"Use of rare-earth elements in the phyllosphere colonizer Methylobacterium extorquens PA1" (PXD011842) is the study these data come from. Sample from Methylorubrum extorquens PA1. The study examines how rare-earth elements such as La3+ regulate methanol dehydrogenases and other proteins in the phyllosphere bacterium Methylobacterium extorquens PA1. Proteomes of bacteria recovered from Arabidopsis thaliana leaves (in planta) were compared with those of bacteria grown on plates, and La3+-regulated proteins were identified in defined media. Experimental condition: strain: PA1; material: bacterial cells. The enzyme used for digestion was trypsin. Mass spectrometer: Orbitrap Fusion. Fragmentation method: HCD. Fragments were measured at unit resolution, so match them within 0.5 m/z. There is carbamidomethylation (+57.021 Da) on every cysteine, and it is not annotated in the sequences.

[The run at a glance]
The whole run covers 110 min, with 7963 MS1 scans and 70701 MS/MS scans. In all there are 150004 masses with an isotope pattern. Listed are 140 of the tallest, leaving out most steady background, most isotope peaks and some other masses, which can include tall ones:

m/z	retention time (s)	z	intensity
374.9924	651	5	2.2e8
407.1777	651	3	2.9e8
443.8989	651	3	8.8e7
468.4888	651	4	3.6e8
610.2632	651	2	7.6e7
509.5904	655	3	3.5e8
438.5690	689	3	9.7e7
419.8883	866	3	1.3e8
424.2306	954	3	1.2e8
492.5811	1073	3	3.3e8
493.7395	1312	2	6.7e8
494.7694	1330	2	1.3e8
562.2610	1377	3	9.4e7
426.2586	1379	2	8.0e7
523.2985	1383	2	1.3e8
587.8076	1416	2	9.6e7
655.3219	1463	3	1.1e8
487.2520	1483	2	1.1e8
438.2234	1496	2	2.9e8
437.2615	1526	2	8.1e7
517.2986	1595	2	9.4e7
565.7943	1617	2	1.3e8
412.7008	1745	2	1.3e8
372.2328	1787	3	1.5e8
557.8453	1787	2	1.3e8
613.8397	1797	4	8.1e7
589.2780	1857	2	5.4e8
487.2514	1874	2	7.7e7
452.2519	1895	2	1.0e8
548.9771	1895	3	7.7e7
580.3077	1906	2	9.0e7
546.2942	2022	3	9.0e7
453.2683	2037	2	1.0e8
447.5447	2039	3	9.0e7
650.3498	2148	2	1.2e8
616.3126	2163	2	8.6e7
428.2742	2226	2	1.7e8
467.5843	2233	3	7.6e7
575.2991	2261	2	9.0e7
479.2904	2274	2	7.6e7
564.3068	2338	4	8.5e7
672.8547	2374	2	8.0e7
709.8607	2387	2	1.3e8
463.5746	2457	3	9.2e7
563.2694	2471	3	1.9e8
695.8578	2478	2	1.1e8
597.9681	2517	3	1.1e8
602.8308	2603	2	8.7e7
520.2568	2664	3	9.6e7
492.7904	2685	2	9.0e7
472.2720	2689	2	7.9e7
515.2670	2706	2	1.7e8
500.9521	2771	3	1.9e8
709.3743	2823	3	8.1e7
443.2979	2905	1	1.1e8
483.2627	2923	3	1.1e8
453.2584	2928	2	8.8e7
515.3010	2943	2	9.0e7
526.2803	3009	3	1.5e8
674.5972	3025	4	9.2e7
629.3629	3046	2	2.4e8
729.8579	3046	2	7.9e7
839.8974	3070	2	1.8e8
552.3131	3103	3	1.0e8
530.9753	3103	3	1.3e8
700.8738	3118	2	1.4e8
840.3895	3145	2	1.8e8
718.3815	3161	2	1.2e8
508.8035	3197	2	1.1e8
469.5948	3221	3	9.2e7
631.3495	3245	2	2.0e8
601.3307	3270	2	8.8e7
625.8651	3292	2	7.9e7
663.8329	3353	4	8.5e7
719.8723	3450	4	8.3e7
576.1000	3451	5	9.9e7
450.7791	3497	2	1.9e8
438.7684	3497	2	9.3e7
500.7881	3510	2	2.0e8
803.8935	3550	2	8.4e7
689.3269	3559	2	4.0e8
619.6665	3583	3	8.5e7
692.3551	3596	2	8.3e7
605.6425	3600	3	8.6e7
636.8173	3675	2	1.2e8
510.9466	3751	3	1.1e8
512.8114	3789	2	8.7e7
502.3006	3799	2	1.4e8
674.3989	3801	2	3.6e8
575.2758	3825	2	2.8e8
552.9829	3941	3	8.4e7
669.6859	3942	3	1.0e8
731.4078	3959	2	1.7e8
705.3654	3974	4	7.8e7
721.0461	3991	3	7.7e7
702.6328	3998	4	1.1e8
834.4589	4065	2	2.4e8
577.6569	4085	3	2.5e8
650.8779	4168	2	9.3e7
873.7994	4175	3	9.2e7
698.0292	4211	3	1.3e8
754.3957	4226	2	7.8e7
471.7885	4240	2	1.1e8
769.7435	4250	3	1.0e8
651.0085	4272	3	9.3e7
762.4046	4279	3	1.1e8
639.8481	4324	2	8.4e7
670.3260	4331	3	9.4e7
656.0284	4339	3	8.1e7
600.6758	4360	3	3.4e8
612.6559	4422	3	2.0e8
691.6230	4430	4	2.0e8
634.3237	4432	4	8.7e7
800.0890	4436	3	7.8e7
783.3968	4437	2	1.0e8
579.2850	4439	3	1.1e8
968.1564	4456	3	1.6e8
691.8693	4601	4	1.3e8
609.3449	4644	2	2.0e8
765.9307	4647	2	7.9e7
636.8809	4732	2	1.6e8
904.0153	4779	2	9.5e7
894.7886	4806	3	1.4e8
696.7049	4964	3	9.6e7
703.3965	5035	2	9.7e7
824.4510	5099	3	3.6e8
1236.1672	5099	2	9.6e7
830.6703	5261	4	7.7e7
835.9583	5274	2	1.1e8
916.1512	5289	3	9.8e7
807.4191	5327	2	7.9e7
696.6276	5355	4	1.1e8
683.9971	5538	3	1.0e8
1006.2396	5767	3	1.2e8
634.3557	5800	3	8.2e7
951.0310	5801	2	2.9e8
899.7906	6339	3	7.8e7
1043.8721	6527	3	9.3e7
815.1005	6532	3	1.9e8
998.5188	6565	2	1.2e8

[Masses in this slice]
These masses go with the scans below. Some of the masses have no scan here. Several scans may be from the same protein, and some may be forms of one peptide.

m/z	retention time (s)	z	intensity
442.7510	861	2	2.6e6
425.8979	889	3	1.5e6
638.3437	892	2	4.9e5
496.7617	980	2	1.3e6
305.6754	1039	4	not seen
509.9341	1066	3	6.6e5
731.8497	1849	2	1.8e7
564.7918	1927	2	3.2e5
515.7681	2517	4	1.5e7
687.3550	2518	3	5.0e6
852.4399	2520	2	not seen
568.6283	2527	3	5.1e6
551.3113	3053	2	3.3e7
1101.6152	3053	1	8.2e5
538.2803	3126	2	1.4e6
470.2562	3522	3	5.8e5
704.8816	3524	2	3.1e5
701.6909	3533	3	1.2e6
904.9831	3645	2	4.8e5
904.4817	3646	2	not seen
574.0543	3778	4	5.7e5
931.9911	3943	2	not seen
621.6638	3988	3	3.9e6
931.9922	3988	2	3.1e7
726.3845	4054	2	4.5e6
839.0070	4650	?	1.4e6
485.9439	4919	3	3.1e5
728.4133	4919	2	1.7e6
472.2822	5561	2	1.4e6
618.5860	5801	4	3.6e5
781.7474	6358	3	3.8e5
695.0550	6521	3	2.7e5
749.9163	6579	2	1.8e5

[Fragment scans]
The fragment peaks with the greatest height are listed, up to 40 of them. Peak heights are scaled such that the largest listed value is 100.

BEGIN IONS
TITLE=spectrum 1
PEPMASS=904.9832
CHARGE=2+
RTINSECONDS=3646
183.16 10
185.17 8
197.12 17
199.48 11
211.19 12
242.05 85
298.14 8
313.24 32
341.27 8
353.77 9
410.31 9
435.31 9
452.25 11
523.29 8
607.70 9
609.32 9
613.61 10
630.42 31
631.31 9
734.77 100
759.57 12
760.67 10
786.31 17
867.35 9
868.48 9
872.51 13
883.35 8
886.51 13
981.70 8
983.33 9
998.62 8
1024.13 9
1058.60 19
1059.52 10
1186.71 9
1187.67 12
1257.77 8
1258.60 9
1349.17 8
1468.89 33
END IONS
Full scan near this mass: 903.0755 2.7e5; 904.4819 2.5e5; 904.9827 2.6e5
Ranked matches:
1) AAVVPLAQGELEPASAER picked at isotope +1 - almost certain, 98%
Protein: DNA mismatch repair protein MutS (mutS, A0AAX3WD35, Methylorubrum extorquens)
Peaks accounted for: 734.77 is y14++ | 242.05 is b3 | 313.24 is a4 | 630.42 is y6 | 1058.60 is y10 | 872.51 is y8 | 759.57 is y7 | 1059.52 is y10 isotope | 410.31 is a5 | 631.31 is y6 isotope | 1186.71 is y11 | 523.29 is a6 | 341.27 is b4

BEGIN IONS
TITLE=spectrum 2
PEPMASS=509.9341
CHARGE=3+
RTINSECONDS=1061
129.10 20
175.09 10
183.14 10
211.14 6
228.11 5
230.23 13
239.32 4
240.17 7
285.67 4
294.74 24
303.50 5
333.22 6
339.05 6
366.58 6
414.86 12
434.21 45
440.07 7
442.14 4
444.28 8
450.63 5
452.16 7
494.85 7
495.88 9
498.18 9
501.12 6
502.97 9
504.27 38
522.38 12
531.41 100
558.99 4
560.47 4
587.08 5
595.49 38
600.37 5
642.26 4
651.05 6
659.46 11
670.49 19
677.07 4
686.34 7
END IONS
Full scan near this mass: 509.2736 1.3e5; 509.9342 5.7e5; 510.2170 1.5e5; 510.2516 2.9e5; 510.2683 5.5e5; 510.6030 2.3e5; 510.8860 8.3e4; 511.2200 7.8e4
Ranked matches:
1) (pyro)-QVQKGTLSDEQRR - almost certain, 99%
Protein: 3-hydroxybutyryl-CoA dehydrogenase (hbdA, A0A1P8QWF7, Methylorubrum extorquens)
Peaks accounted for: 531.41 is y9++ | 595.49 is y10++ | 504.27 is prec-H2O+++ | 294.74 is y4++ | 230.23 is y3++ | 522.38 is y9-H2O++ | 659.46 is y11++ | 175.09 is y1 | 183.14 is a2 | 502.97 is y8++ | 686.34 is y5-NH3 | 339.05 is b3 | 211.14 is b2

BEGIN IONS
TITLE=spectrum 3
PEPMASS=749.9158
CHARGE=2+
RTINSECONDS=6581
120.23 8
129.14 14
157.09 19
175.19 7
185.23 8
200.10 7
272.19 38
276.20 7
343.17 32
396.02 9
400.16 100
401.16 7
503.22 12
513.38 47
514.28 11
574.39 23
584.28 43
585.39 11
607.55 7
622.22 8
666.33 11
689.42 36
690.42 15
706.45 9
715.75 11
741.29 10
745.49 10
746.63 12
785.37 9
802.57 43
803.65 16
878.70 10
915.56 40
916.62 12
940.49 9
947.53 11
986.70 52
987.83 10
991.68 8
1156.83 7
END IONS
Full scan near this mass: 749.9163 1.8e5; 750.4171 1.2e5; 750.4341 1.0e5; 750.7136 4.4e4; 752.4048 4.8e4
Ranked matches:
1) (carb)-IDAGLALIDANLTR - highly likely, 90%
Protein: 3-hydroxybutyryl-CoA dehydrogenase (hbdA, A0A1P8QWF7, Methylorubrum extorquens)
Peaks accounted for: 400.16 is b4 | 986.70 is y9 | 513.38 is b5 | 584.28 is b6 | 802.57 is y7 | 915.56 is y8 | 272.19 is b2 | 689.42 is y6 | 343.17 is b3 | 574.39 is y5 | 157.09 is b1 | 803.65 is y7 isotope | 690.42 is y6 isotope | 129.14 is a1 | 916.62 is y8 isotope | 503.22 is y4 | 585.39 is b6 isotope | 514.28 is b5 isotope | 987.83 is y9 isotope | 741.29 is prec-H2O++ | 785.37 is y7-NH3 | 401.16 is b4 isotope | 175.19 is y1 | 1156.83 is y11 | 276.20 is y2

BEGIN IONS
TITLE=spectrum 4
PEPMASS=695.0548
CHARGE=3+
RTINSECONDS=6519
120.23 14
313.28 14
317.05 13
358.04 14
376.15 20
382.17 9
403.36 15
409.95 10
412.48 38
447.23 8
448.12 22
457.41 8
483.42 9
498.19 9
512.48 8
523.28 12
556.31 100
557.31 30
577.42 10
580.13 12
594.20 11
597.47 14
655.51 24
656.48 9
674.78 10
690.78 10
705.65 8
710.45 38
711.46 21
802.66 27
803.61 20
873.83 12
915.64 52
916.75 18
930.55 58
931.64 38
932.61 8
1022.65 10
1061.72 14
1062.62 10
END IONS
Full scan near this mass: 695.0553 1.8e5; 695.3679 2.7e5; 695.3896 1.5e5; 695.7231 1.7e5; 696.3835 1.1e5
Ranked matches:
1) QNALIAVLAQMGAFVPAAAAR - highly likely, 90%
Protein: DNA mismatch repair protein MutS (mutS, A0AAX3WD35, Methylorubrum extorquens)
Peaks accounted for: 556.31 is y6 | 930.55 is y10 | 931.64 is y10 isotope | 710.45 is b7 | 412.48 is b8++ | 557.31 is y6 isotope | 802.66 is y8 | 655.51 is y7 | 711.46 is b7 isotope | 120.23 is imm F | 1061.72 is y11 | 317.05 is y3 | 1022.65 is b10 | 1062.62 is y11 isotope | 577.42 is b11++ | 656.48 is y7 isotope

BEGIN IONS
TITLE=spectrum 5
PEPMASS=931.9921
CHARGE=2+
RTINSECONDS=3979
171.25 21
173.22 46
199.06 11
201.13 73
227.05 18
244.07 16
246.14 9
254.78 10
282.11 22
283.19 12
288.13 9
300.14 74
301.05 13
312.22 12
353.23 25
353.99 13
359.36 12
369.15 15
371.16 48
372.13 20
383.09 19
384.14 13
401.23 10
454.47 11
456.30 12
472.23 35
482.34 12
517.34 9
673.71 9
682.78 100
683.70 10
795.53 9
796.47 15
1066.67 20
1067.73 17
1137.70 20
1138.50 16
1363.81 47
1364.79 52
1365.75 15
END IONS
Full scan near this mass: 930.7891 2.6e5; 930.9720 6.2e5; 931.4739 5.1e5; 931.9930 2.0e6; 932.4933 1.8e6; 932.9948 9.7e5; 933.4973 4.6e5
Ranked matches:
1) SIVAEPEAGTIYDGTIVK - almost certain, 99%
Protein: Polyribonucleotide nucleotidyltransferase (pnp, A9W8P8, Methylorubrum extorquens)
Peaks accounted for: 682.78 is y13++ | 300.14 is b3 | 201.13 is b2 | 371.16 is b4 | 1363.81 is y13 | 173.22 is a2 | 472.23 is a5 | 353.23 is b4-H2O | 282.11 is b3-H2O | 1137.70 is y11 | 1066.67 is y10 | 1067.73 is y10 isotope | 1138.50 is y11 isotope | 359.36 is y3 | 482.34 is b5-H2O | 795.53 is y7 | 517.34 is y5 | 246.14 is y2

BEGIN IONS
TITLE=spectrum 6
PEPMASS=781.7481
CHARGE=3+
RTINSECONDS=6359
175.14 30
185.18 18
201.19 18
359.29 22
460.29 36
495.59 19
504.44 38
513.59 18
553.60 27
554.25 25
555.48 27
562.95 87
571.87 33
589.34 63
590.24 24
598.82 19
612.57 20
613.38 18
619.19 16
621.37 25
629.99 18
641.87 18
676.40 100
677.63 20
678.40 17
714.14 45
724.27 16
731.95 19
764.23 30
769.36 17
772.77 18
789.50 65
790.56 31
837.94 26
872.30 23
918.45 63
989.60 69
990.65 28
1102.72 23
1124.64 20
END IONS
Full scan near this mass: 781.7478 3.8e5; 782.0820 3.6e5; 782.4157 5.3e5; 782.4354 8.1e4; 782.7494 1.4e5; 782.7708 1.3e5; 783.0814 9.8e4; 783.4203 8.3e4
Ranked matches:
1) MDHSLGTLTSVVLAEISETAIR - highly likely, 90%
Protein: Crp/Fnr family transcriptional regulator (BK022_05920, A0A1S1P8P8, Methylorubrum extorquens)
Peaks accounted for: 676.40 is y6 | 562.95 is b11-H2O++ | 989.60 is y9 | 789.50 is y7 | 918.45 is y8 | 589.34 is y5 | 460.29 is y4 | 571.87 is b11++ | 790.56 is y7 isotope | 175.14 is y1 | 990.65 is y9 isotope | 621.37 is b12++ | 590.24 is y5 isotope | 1102.72 is y10 | 359.29 is y3 | 612.57 is b12-H2O++ | 495.59 is y9++ | 641.87 is y12-H2O++ | 724.27 is b7-H2O

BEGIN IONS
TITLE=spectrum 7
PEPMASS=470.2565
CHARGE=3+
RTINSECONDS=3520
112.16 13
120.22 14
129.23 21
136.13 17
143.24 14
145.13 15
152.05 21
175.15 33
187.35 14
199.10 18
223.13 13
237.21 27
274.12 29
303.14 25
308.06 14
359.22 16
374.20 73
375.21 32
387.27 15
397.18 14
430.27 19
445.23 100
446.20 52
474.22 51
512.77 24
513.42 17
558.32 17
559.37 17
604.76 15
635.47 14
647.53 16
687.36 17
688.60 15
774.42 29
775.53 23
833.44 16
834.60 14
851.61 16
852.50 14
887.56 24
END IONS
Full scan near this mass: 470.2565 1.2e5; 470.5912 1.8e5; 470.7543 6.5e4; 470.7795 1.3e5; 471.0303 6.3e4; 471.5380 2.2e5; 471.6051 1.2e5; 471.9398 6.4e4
Ranked matches:
1) DGLVHISELAAQR - almost certain, 99%
Protein: Polyribonucleotide nucleotidyltransferase (pnp, A9W8P8, Methylorubrum extorquens)
Peaks accounted for: 445.23 is y4 | 374.20 is y3 | 175.15 is y1 | 774.42 is y7 | 303.14 is y2 | 512.77 is y9++ | 887.56 is y8 | 152.05 is y2++ | 687.36 is y6 | 558.32 is y5 | 833.44 is b8-H2O | 647.53 is y12++ | 145.13 is a2 | 635.47 is b6 | 223.13 is y4++

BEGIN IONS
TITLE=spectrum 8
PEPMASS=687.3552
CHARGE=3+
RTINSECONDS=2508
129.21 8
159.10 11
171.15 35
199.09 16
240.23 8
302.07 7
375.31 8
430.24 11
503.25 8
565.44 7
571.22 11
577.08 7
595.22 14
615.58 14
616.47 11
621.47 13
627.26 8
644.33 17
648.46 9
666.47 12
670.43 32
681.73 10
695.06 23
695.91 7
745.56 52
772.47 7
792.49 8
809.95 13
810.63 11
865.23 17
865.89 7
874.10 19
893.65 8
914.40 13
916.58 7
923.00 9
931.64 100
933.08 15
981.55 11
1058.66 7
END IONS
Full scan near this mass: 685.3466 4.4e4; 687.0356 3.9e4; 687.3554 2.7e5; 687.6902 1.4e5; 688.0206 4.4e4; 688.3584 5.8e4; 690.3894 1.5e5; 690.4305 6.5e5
Ranked matches:
1) VVDQETGEDLTEKLKAER - almost certain, 99%
Protein: Polyribonucleotide nucleotidyltransferase (pnp, A9W8P8, Methylorubrum extorquens)
Peaks accounted for: 931.64 is y16++ | 745.56 is y13++ | 171.15 is a2 | 695.06 is y12++ | 874.10 is y15++ | 644.33 is a6 | 199.09 is b2 | 621.47 is y16+++ | 809.95 is y14++ | 666.47 is y11++ | 571.22 is b5 | 681.73 is prec-H2O+++ | 375.31 is y3 | 503.25 is y4

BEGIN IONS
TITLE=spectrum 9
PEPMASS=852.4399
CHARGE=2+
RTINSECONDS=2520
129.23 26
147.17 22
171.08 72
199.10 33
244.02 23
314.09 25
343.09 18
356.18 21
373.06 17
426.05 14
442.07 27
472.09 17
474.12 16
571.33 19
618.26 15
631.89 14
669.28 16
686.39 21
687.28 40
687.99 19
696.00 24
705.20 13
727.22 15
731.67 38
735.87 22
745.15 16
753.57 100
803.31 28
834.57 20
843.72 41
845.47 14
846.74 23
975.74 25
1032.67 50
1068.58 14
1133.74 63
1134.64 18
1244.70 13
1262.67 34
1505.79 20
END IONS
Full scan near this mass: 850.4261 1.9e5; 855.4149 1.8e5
Relative to scan 8, this peptide measures about 356.18 Da lighter. The peaks in common include scan 8's b2 and b5. Moved by the same mass, divided by the ion's charge: that scan's y4 to 147.17 (y1 here), y14++ to 631.89 (y11++ here), y15++ to 696.00 (y12++ here), y16++ to 753.57 (y13++ here).
Ranked matches:
1) VVDQETGEDLTEKLK - almost certain, 99%
Protein: Polyribonucleotide nucleotidyltransferase (pnp, A9W8P8, Methylorubrum extorquens)
Peaks accounted for: 753.57 is y13++ | 171.08 is a2 | 1133.74 is y10 | 1032.67 is y9 | 843.72 is prec-H2O++ | 731.67 is y6 | 1262.67 is y11 | 199.10 is b2 | 803.31 is y14++ | 442.07 is b4 | 129.23 is y1-H2O | 314.09 is b3 | 975.74 is y8 | 696.00 is y12++ | 846.74 is y7 | 147.17 is y1 | 1505.79 is y13 | 571.33 is b5 | 1134.64 is y10 isotope | 618.26 is y5 | 1068.58 is b10-H2O | 631.89 is y11++ | 1244.70 is y11-H2O

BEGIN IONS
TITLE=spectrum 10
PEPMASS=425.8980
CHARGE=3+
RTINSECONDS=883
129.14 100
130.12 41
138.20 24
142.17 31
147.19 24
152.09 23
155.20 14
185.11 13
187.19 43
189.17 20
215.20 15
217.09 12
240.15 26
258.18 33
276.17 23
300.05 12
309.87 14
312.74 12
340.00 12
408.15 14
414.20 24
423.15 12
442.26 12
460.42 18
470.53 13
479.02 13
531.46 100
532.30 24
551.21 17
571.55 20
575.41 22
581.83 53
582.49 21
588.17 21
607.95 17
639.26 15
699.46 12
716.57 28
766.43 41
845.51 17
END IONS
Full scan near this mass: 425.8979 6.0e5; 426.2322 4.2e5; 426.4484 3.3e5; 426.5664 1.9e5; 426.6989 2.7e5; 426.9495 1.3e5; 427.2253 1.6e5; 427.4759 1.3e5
Ranked matches:
1) LTSEEKQALEK - almost certain, 99%
Protein: Crp/Fnr family transcriptional regulator (BK022_05920, A0A1S1P8P8, Methylorubrum extorquens)
Peaks accounted for: 531.46 is y9++ | 129.14 is y1-H2O | 581.83 is y10++ | 187.19 is a2 | 258.18 is y2-H2O | 716.57 is y6 | 147.19 is y1 | 276.17 is y2 | 460.42 is y4 | 845.51 is y7 | 215.20 is b2 | 423.15 is y7++ | 442.26 is y4-H2O

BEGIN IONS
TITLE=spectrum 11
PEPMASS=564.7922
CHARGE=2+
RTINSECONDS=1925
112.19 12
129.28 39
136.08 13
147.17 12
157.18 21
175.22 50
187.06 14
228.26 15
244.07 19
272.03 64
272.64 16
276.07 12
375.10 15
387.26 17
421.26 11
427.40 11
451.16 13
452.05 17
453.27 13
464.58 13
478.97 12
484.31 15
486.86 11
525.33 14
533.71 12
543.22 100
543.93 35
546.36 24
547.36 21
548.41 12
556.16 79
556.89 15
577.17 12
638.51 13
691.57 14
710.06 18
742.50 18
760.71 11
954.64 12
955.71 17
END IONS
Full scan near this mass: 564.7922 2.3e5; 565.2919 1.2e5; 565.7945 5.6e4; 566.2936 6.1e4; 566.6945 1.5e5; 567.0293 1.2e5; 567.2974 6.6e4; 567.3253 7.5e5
Ranked matches:
1) (carb)-LAAATDRPDR - highly likely, 85%
Protein: 3-hydroxybutyryl-CoA dehydrogenase (hbdA, A0A1P8QWF7, Methylorubrum extorquens)
Peaks accounted for: 543.22 is y4 | 556.16 is prec-H2O++ | 175.22 is y1 | 129.28 is a1 | 157.18 is b1 | 742.50 is b7 | 387.26 is y3 | 228.26 is b2 | 525.33 is y4-H2O | 954.64 is b9 | 486.86 is y9++

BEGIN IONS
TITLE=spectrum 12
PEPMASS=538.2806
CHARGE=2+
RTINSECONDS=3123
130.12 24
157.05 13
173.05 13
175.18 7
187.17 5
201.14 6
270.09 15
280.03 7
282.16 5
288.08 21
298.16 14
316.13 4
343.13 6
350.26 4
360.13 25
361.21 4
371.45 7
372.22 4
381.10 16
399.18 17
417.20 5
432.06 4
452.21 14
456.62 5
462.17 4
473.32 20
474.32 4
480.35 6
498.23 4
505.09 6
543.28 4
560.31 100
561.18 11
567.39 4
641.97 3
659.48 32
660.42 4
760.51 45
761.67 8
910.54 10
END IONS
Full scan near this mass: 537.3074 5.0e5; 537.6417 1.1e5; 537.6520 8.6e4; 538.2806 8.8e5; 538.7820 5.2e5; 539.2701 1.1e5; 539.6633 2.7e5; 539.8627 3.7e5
Ranked matches:
1) EWTVSLGQR - almost certain, 99%
Protein: Crp/Fnr family transcriptional regulator (BK022_05920, A0A1S1P8P8, Methylorubrum extorquens)
Peaks accounted for: 560.31 is y5 | 760.51 is y7 | 659.48 is y6 | 360.13 is y3 | 288.08 is a2 | 473.32 is y4 | 399.18 is b3-H2O | 381.10 is y7++ | 298.16 is b2-H2O | 157.05 is y1-H2O | 561.18 is y5 isotope | 761.67 is y7 isotope | 175.18 is y1 | 343.13 is y3-NH3 | 417.20 is b3 | 543.28 is y5-NH3 | 474.32 is y4 isotope | 316.13 is b2 | 361.21 is y3 isotope | 660.42 is y6 isotope | 498.23 is b4-H2O

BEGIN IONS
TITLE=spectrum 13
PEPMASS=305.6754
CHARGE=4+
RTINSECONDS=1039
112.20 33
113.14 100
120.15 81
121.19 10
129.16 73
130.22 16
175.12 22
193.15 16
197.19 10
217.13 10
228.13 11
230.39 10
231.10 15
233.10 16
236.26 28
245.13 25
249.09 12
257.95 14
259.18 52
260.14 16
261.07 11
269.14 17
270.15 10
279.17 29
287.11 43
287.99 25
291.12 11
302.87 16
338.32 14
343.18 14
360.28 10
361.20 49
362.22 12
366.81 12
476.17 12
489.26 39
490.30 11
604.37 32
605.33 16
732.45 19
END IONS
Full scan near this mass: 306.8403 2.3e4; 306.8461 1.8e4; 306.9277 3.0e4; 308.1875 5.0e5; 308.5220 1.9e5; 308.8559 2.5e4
Ranked matches:
1) VKFLGADERGK - almost certain, 99%
Protein: Polyribonucleotide nucleotidyltransferase (pnp, A9W8P8, Methylorubrum extorquens)
Peaks accounted for: 120.15 is imm F | 129.16 is y1-H2O | 489.26 is y4 | 604.37 is y5 | 732.45 is y7 | 605.33 is y5 isotope | 302.87 is y5++ | 338.32 is y6++ | 343.18 is y3-NH3 | 490.30 is y4 isotope | 228.13 is b2 | 360.28 is y3

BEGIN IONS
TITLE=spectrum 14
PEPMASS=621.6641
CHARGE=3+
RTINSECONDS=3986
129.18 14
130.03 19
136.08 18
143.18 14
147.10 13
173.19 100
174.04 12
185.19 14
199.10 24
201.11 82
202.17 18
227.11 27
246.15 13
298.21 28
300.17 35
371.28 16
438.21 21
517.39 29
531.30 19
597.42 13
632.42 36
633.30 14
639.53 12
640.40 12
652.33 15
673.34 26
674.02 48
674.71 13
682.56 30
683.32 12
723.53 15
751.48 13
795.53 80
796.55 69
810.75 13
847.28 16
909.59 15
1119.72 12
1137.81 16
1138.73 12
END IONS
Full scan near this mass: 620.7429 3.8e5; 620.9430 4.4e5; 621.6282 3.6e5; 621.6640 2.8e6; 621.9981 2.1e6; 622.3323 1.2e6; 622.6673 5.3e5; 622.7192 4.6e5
The same neutral mass as scan 5, in a different charge state and at about the same time. Shared peaks include scan 5's b2, b3, b4, y2, y5, y7, y11 and y13++.
Ranked matches:
1) SIVAEPEAGTIYDGTIVK - almost certain, 99%
Protein: Polyribonucleotide nucleotidyltransferase (pnp, A9W8P8, Methylorubrum extorquens)
Peaks accounted for: 173.19 is a2 | 201.11 is b2 | 795.53 is y7 | 674.02 is b13++ | 632.42 is y6 | 300.17 is b3 | 682.56 is y13++ | 517.39 is y5 | 136.08 is imm Y | 371.28 is b4 | 1137.81 is y11 | 633.30 is y6 isotope | 129.18 is y1-H2O | 147.10 is y1 | 246.15 is y2 | 597.42 is b6 | 1138.73 is y11 isotope

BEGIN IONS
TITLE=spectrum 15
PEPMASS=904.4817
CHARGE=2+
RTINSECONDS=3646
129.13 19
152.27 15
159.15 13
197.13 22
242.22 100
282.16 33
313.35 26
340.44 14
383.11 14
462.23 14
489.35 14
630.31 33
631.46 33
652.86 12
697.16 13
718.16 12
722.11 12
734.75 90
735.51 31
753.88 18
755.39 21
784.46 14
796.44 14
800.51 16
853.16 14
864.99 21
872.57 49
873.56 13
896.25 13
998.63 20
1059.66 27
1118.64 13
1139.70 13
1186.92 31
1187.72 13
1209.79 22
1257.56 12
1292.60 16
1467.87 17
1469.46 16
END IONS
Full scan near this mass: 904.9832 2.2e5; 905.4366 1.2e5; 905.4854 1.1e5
Ranked matches:
1) AAVVPLAQGELEPASAER - highly likely, 90%
Protein: DNA mismatch repair protein MutS (mutS, A0AAX3WD35, Methylorubrum extorquens)
Peaks accounted for: 242.22 is b3 | 734.75 is y14++ | 872.57 is y8 | 630.31 is y6 | 1186.92 is y11 | 313.35 is a4 | 1467.87 is y14 | 462.23 is y4 | 1187.72 is y11 isotope | 873.56 is y8 isotope

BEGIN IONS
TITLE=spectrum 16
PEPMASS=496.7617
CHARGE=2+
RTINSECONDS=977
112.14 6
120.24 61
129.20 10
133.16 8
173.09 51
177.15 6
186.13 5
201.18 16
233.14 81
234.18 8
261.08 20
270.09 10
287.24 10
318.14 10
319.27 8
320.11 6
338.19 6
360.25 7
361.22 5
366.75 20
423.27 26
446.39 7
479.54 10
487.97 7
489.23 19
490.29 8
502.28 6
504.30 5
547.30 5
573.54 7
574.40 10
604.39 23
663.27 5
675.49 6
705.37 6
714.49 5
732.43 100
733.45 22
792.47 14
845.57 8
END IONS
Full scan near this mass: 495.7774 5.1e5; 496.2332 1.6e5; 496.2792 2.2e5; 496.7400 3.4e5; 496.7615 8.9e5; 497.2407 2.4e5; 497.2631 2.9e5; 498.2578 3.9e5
Relative to scan 13, the neutral mass is about 227.16 Da lighter. The peaks in common include scan 13's y3, y4, y5, y6++ and y7.
Ranked matches:
1) FLGADERGK - almost certain, 99%
Protein: Polyribonucleotide nucleotidyltransferase (pnp, A9W8P8, Methylorubrum extorquens)
Peaks accounted for: 732.43 is y7 | 233.14 is a2 | 423.27 is y8++ | 604.39 is y5 | 733.45 is y7 isotope | 366.75 is y7++ | 261.08 is b2 | 489.23 is y4 | 129.20 is y1-H2O | 318.14 is b3 | 845.57 is y8 | 490.29 is y4 isotope | 487.97 is prec-H2O++ | 360.25 is y3 | 675.49 is y6 | 338.19 is y6++ | 504.30 is b5 | 714.49 is y7-H2O | 186.13 is y2-H2O

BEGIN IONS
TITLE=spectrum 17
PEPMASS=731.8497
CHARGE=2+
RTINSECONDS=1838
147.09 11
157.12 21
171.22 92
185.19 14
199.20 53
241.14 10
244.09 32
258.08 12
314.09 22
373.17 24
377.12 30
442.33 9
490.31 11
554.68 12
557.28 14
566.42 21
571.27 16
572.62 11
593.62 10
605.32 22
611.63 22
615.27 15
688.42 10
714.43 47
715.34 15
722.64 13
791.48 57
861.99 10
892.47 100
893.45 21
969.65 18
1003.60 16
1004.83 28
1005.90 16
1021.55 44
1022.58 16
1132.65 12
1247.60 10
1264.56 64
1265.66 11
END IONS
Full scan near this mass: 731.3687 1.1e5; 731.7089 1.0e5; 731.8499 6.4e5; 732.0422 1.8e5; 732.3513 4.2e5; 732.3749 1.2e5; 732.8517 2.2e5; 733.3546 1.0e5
Relative to scan 9, this peptide measures about 241.18 Da lighter. The peaks in common include that scan's b2, b3, b4, b5 and y1. Moved by the same mass: that scan's y5 to 377.12 (y3 here), y6 to 490.31 (y4 here), y7 to 605.32 (y5 here), y9 to 791.48 (y7 here), y10 to 892.47 (y8 here).
Ranked matches:
1) VVDQETGEDLTEK - almost certain, 99%
Protein: Polyribonucleotide nucleotidyltransferase (pnp, A9W8P8, Methylorubrum extorquens)
Peaks accounted for: 892.47 is y8 | 171.22 is a2 | 1264.56 is y11 | 791.48 is y7 | 199.20 is b2 | 1021.55 is y9 | 377.12 is y3 | 605.32 is y5 | 314.09 is b3 | 893.45 is y8 isotope | 566.42 is y10-H2O++ | 1022.58 is y9 isotope | 571.27 is b5 | 722.64 is prec-H2O++ | 258.08 is y2-H2O | 147.09 is y1 | 1265.66 is y11 isotope | 490.31 is y4 | 1247.60 is y11-NH3 | 442.33 is b4

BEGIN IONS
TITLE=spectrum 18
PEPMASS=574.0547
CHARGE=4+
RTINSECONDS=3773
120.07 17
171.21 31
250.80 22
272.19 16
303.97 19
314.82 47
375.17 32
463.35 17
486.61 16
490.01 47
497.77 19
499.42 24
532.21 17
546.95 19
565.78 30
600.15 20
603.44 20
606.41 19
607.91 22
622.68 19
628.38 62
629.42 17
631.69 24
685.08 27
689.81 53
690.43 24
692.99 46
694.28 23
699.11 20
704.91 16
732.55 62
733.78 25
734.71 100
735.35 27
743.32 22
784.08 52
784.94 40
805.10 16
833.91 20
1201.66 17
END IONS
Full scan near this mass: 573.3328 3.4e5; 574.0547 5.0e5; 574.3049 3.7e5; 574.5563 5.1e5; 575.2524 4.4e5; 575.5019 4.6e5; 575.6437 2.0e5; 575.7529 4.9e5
Ranked matches:
1) VAEDRGDVVFLHEVVPGVAER - almost certain, 99%
Protein: DNA mismatch repair protein MutS (mutS, A0AAX3WD35, Methylorubrum extorquens)
Peaks accounted for: 734.71 is b13++ | 628.38 is y6 or b6 | 784.08 is b14++ | 490.01 is b13+++ | 314.82 is b6++ or y6++ | 375.17 is y3 | 171.21 is b2 | 743.32 is b7 | 833.91 is y15++ or b15++ | 603.44 is y11++ | 546.95 is y10++ | 1201.66 is b11 | 120.07 is imm F | 272.19 is a3

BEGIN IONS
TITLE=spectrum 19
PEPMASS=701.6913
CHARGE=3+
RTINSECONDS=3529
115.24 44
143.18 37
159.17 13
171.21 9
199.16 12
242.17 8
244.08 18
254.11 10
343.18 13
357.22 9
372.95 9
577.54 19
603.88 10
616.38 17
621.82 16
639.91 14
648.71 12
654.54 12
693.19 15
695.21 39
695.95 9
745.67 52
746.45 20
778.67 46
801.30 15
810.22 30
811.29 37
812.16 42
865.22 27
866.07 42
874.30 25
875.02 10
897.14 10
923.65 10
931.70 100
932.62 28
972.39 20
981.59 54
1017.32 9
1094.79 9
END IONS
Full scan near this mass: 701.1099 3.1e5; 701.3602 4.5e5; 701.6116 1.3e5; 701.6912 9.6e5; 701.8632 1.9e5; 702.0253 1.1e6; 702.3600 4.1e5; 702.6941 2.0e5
Relative to scan 8, the neutral mass is about 43.01 Da heavier. Shared peaks include scan 8's y12++, y13++, y14++, y15++ and y16++. Shifted by that mass: that scan's b2 to 242.17.
Ranked matches:
1) (carb)-VVDQETGEDLTEKLKAER - more likely than not, 80%
Protein: Polyribonucleotide nucleotidyltransferase (pnp, A9W8P8, Methylorubrum extorquens), if the peptide is right
Peaks accounted for: 931.70 is y16++ | 745.67 is y13++ | 115.24 is a1 | 695.21 is y12++ | 143.18 is b1 | 810.22 is y14++ | 865.22 is b15++ or y15-H2O++ | 874.30 is y15++ | 616.38 is y5 | 654.54 is y17+++ | 372.95 is y6++ | 695.95 is prec-H2O+++ | 357.22 is b3 | 242.17 is b2

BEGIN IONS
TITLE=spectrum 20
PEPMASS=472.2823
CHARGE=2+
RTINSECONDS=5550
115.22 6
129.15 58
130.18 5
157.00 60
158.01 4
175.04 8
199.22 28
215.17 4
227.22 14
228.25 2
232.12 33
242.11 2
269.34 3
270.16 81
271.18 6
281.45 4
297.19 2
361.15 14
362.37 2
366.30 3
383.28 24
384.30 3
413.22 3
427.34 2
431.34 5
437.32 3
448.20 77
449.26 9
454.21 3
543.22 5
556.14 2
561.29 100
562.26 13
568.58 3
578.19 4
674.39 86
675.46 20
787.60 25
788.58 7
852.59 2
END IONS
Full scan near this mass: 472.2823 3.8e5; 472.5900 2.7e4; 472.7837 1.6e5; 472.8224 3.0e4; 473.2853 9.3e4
Ranked matches: no confident match

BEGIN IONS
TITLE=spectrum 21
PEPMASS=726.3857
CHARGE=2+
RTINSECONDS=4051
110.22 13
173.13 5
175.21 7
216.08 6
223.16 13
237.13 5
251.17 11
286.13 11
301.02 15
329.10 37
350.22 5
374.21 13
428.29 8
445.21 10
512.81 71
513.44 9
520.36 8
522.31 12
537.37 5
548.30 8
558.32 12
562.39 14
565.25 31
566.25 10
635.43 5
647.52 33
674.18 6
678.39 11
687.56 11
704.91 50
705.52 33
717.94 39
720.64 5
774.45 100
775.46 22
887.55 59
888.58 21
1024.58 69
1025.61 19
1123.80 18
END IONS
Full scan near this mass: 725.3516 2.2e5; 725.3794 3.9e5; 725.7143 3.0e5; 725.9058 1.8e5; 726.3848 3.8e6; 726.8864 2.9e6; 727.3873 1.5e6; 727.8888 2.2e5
Relative to scan 7, this peptide measures about 43.01 Da heavier. Recurring here: that scan's y3, y4, y5, y6, y7, y8, y9++ and y12++. Moved by the same mass: scan 7's b6 to 678.39.
Ranked matches:
1) (carb)-DGLVHISELAAQR - more likely than not, 80%
Protein: Polyribonucleotide nucleotidyltransferase (pnp, A9W8P8, Methylorubrum extorquens), if the peptide is right
Peaks accounted for: 774.45 is y7 | 512.81 is y9++ | 1024.58 is y9 | 887.55 is y8 | 329.10 is b3 | 647.52 is y12++ | 565.25 is b5 | 775.46 is y7 isotope | 888.58 is y8 isotope | 1025.61 is y9 isotope | 1123.80 is y10 | 562.39 is y10++ | 110.22 is imm H | 374.21 is y3 | 558.32 is y5 | 286.13 is y2-NH3 | 678.39 is b6 | 687.56 is y6 | 566.25 is b5 isotope | 445.21 is y4 | 428.29 is b4 or y4-NH3 | 548.30 is b5-NH3 | 175.21 is y1 | 216.08 is b2 | 537.37 is a5

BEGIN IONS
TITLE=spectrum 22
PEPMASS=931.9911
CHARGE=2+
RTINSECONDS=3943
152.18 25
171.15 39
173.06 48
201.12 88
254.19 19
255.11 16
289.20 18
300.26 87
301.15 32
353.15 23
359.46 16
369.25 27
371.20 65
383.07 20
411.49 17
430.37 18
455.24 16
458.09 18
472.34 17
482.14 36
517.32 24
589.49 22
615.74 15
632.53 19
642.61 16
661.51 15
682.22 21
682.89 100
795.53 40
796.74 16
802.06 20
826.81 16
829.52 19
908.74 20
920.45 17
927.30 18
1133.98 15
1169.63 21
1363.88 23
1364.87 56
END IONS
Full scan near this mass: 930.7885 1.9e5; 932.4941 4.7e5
Same precursor as scan 5. The peaks in common include scan 5's b2, b3, b4, y3, y5, y7 and y13.
Ranked matches:
1) SIVAEPEAGTIYDGTIVK - almost certain, 99%
Protein: Polyribonucleotide nucleotidyltransferase (pnp, A9W8P8, Methylorubrum extorquens)
Peaks accounted for: 201.12 is b2 | 300.26 is b3 | 371.20 is b4 | 173.06 is a2 | 795.53 is y7 | 482.14 is b5-H2O | 517.32 is y5 | 1363.88 is y13 | 353.15 is b4-H2O | 908.74 is y8 | 632.53 is y6 | 472.34 is a5 | 359.46 is y3

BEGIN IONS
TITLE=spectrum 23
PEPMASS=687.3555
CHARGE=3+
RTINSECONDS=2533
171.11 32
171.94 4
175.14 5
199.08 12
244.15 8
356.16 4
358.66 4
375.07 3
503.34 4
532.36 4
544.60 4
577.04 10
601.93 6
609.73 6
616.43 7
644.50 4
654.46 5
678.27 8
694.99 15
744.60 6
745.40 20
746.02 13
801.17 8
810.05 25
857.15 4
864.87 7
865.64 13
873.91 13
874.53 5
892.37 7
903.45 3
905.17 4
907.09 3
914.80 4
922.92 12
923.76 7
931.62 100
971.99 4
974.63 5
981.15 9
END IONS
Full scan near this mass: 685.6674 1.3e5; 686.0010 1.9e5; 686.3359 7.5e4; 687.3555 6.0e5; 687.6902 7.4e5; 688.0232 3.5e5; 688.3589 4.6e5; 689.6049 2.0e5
Same precursor as scan 8 and at about the same time. Recurring here: that scan's b2, y3, y4, y12++, y13++, y14++, y15++ and y16++.
Ranked matches:
1) VVDQETGEDLTEKLKAER - almost certain, 99%
Protein: Polyribonucleotide nucleotidyltransferase (pnp, A9W8P8, Methylorubrum extorquens)
Peaks accounted for: 931.62 is y16++ | 171.11 is a2 | 810.05 is y14++ | 745.40 is y13++ | 694.99 is y12++ | 873.91 is y15++ | 922.92 is y16-H2O++ or y16-NH3++ | 199.08 is b2 | 981.15 is y17++ | 616.43 is y5 | 601.93 is y10++ | 744.60 is y6 | 974.63 is y8 | 175.14 is y1 | 503.34 is y4 | 544.60 is y9++ | 375.07 is y3

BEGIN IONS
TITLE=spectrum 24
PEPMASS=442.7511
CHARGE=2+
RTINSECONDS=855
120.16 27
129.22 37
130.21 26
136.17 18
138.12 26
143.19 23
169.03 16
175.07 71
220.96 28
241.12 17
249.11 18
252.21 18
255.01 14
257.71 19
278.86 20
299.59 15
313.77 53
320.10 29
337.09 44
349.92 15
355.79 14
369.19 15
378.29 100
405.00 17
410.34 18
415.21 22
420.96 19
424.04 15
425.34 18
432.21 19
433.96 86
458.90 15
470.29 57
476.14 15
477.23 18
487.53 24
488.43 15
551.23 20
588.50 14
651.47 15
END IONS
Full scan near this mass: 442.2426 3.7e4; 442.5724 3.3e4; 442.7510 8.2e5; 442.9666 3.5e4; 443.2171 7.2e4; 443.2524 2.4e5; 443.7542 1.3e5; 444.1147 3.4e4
Ranked matches: unidentified

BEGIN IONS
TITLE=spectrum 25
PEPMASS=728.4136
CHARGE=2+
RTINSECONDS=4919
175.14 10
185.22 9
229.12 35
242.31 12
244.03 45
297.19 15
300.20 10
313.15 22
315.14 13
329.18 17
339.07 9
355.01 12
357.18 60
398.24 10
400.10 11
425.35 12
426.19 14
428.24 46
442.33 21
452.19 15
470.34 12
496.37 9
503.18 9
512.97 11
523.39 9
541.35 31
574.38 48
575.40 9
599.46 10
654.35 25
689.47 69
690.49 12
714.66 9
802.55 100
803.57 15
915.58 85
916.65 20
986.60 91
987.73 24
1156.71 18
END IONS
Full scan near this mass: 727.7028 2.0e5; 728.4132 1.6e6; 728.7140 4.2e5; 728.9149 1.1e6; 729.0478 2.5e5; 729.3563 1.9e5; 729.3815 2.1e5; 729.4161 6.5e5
Relative to scan 3, this peptide measures about 43.00 Da lighter. Recurring here: that scan's y1, y5, y6, y7, y8, y9 and y11. Moved by the same mass: scan 3's b2 to 229.12, b3 to 300.20, b4 to 357.18, b5 to 470.34, b6 to 541.35.
Ranked matches:
1) IDAGLALIDANLTR - almost certain, 99%
Protein: 3-hydroxybutyryl-CoA dehydrogenase (hbdA, A0A1P8QWF7, Methylorubrum extorquens)
Peaks accounted for: 802.55 is y7 | 986.60 is y9 | 915.58 is y8 | 689.47 is y6 | 357.18 is b4 | 574.38 is y5 | 229.12 is b2 | 541.35 is b6 | 654.35 is b7 | 987.73 is y9 isotope | 442.33 is a5 | 916.65 is y8 isotope | 1156.71 is y11 | 329.18 is a4 | 803.57 is y7 isotope | 452.19 is b5-H2O | 470.34 is b5 | 690.49 is y6 isotope | 175.14 is y1 | 300.20 is b3 | 523.39 is b6-H2O | 339.07 is b4-H2O | 575.40 is y5 isotope

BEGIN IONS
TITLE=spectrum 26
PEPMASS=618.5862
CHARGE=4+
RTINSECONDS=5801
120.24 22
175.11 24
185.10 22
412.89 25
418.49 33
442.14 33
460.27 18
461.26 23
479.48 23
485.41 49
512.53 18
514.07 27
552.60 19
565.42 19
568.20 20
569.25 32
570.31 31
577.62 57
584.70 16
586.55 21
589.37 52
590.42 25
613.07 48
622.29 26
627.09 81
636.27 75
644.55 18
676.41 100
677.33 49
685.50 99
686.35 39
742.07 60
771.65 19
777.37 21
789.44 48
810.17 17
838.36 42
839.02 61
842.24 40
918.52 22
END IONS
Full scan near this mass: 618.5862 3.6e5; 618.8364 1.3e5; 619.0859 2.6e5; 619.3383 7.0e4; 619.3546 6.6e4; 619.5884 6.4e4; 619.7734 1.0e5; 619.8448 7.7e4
Relative to scan 6, the neutral mass is about 128.09 Da heavier. Recurring here: scan 6's y1, y4, y5, y6, y7 and y8. Moved by the same mass, divided by the ion's charge: that scan's b11++ to 636.27 (b12++ here), b12++ to 685.50 (b13++ here).
Ranked matches:
1) KMDHSLGTLTSVVLAEISETAIR - almost certain, 99%
Protein: Crp/Fnr family transcriptional regulator (BK022_05920, A0A1S1P8P8, Methylorubrum extorquens)
Peaks accounted for: 676.41 is y6 | 685.50 is b13++ | 636.27 is b12++ | 742.07 is b14++ | 589.37 is y5 | 677.33 is y6 isotope | 789.44 is y7 | 842.24 is b16++ | 590.42 is y5 isotope | 175.11 is y1 | 918.52 is y8 | 777.37 is b15++ | 586.55 is b11++ | 460.27 is y4

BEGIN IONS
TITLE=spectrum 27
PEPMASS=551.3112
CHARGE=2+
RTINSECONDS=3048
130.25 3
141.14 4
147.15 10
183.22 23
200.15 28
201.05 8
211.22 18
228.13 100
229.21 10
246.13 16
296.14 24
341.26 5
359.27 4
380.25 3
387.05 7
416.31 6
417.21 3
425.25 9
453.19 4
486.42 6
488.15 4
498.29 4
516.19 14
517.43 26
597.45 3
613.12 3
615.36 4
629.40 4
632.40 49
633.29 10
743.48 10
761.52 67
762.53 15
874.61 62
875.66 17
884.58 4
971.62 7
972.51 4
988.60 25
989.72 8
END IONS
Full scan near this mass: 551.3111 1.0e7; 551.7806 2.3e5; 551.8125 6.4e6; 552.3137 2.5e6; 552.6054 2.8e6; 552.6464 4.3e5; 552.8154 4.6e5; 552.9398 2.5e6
Ranked matches:
1) INIEDTGIVK - almost certain, 99%
Protein: Polyribonucleotide nucleotidyltransferase (pnp, A9W8P8, Methylorubrum extorquens)
Peaks accounted for: 228.13 is b2 | 761.52 is y7 | 874.61 is y8 | 632.40 is y6 | 200.15 is a2 | 517.43 is y5 | 988.60 is y9 | 211.22 is b2-NH3 | 875.66 is y8 isotope | 246.13 is y2 | 762.53 is y7 isotope | 147.15 is y1 | 633.29 is y6 isotope | 743.48 is b7 | 989.72 is y9 isotope | 971.62 is y9-NH3 | 416.31 is y4 | 615.36 is y6-NH3 | 359.27 is y3 | 972.51 is y9-NH3 isotope | 453.19 is b4-NH3 | 130.25 is y1-NH3

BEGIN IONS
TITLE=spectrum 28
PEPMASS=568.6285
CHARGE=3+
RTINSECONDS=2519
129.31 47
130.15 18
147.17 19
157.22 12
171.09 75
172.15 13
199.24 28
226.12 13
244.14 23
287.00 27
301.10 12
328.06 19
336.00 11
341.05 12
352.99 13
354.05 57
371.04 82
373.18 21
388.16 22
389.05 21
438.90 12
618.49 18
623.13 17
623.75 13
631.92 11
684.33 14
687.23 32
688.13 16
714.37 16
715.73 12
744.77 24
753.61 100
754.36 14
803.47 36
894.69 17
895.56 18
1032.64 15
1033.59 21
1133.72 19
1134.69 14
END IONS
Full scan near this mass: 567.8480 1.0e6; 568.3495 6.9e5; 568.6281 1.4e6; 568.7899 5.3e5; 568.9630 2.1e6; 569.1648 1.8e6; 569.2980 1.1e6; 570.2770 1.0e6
Same neutral mass as scan 9, in a different charge state and at about the same time. Recurring here: that scan's b2, y1, y5, y9, y10, y11++ and y13++.
Ranked matches:
1) VVDQETGEDLTEKLK - almost certain, 99%
Protein: Polyribonucleotide nucleotidyltransferase (pnp, A9W8P8, Methylorubrum extorquens)
Peaks accounted for: 753.61 is y13++ | 171.09 is a2 | 129.31 is y1-H2O | 199.24 is b2 | 147.17 is y1 | 1133.72 is y10 | 618.49 is y5 | 623.13 is y11-H2O++ | 1032.64 is y9 | 1134.69 is y10 isotope | 631.92 is y11++

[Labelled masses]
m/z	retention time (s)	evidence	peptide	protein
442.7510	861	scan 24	unlabelled	-
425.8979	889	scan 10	LTSEEKQALEK	Crp/Fnr family transcriptional regulator (A0A1S1P8P8)
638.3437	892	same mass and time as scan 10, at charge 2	LTSEEKQALEK	Crp/Fnr family transcriptional regulator (A0A1S1P8P8)
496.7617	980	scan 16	FLGADERGK	pnp
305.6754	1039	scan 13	VKFLGADERGK	pnp
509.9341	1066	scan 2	(pyro)-QVQKGTLSDEQRR	hbdA
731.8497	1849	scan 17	VVDQETGEDLTEK	pnp
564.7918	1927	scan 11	(carb)-LAAATDRPDR	hbdA
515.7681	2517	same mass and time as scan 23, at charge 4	VVDQETGEDLTEKLKAER	pnp
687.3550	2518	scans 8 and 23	VVDQETGEDLTEKLKAER	pnp
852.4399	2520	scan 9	VVDQETGEDLTEKLK	pnp
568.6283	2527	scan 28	VVDQETGEDLTEKLK	pnp
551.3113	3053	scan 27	INIEDTGIVK	pnp
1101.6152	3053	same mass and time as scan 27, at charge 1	INIEDTGIVK	pnp
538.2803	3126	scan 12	EWTVSLGQR	Crp/Fnr family transcriptional regulator (A0A1S1P8P8)
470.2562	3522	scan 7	DGLVHISELAAQR	pnp
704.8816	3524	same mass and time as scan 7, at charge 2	DGLVHISELAAQR	pnp
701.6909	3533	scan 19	(carb)-VVDQETGEDLTEKLKAER (uncertain)	pnp, if the peptide is right
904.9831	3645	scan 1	AAVVPLAQGELEPASAER picked at isotope +1	mutS
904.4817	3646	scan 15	AAVVPLAQGELEPASAER	mutS
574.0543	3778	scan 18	VAEDRGDVVFLHEVVPGVAER	mutS
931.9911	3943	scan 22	SIVAEPEAGTIYDGTIVK	pnp
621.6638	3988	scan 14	SIVAEPEAGTIYDGTIVK	pnp
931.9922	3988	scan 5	SIVAEPEAGTIYDGTIVK	pnp
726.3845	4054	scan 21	(carb)-DGLVHISELAAQR (uncertain)	pnp, if the peptide is right
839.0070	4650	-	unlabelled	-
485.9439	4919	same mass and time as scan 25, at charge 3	IDAGLALIDANLTR	hbdA
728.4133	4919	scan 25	IDAGLALIDANLTR	hbdA
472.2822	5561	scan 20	unlabelled	-
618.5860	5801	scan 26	KMDHSLGTLTSVVLAEISETAIR	Crp/Fnr family transcriptional regulator (A0A1S1P8P8)
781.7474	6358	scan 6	MDHSLGTLTSVVLAEISETAIR	Crp/Fnr family transcriptional regulator (A0A1S1P8P8)
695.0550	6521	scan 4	QNALIAVLAQMGAFVPAAAAR	mutS
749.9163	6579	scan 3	(carb)-IDAGLALIDANLTR	hbdA

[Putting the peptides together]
- Scans 1, 4, 15 and 18: 3 peptides of DNA mismatch repair protein MutS (mutS, A0AAX3WD35, Methylorubrum extorquens). These scans cover residues 228-245, 674-694 and 797-817 of its 916 residues.
- Scans 2, 3, 11 and 25: 3 peptides of 3-hydroxybutyryl-CoA dehydrogenase (hbdA, A0A1P8QWF7, Methylorubrum extorquens). These scans cover residues 41-67 and 128-137 of its 293 residues.
- Scans 5, 7, 8, 9, 13, 14, 16, 17, 22, 23, 27 and 28: 8 peptides of Polyribonucleotide nucleotidyltransferase (pnp, A9W8P8, Methylorubrum extorquens). These scans cover residues 588-597, 615-632, 647-659, 675-685 and 692-709 of its 745 residues. Scans 19 and 21 may belong here too.
- Scans 6, 10, 12 and 26: 4 peptides of Crp/Fnr family transcriptional regulator (BK022_05920, A0A1S1P8P8, Methylorubrum extorquens). These scans cover residues 15-25, 89-111 and 137-145 of its 244 residues.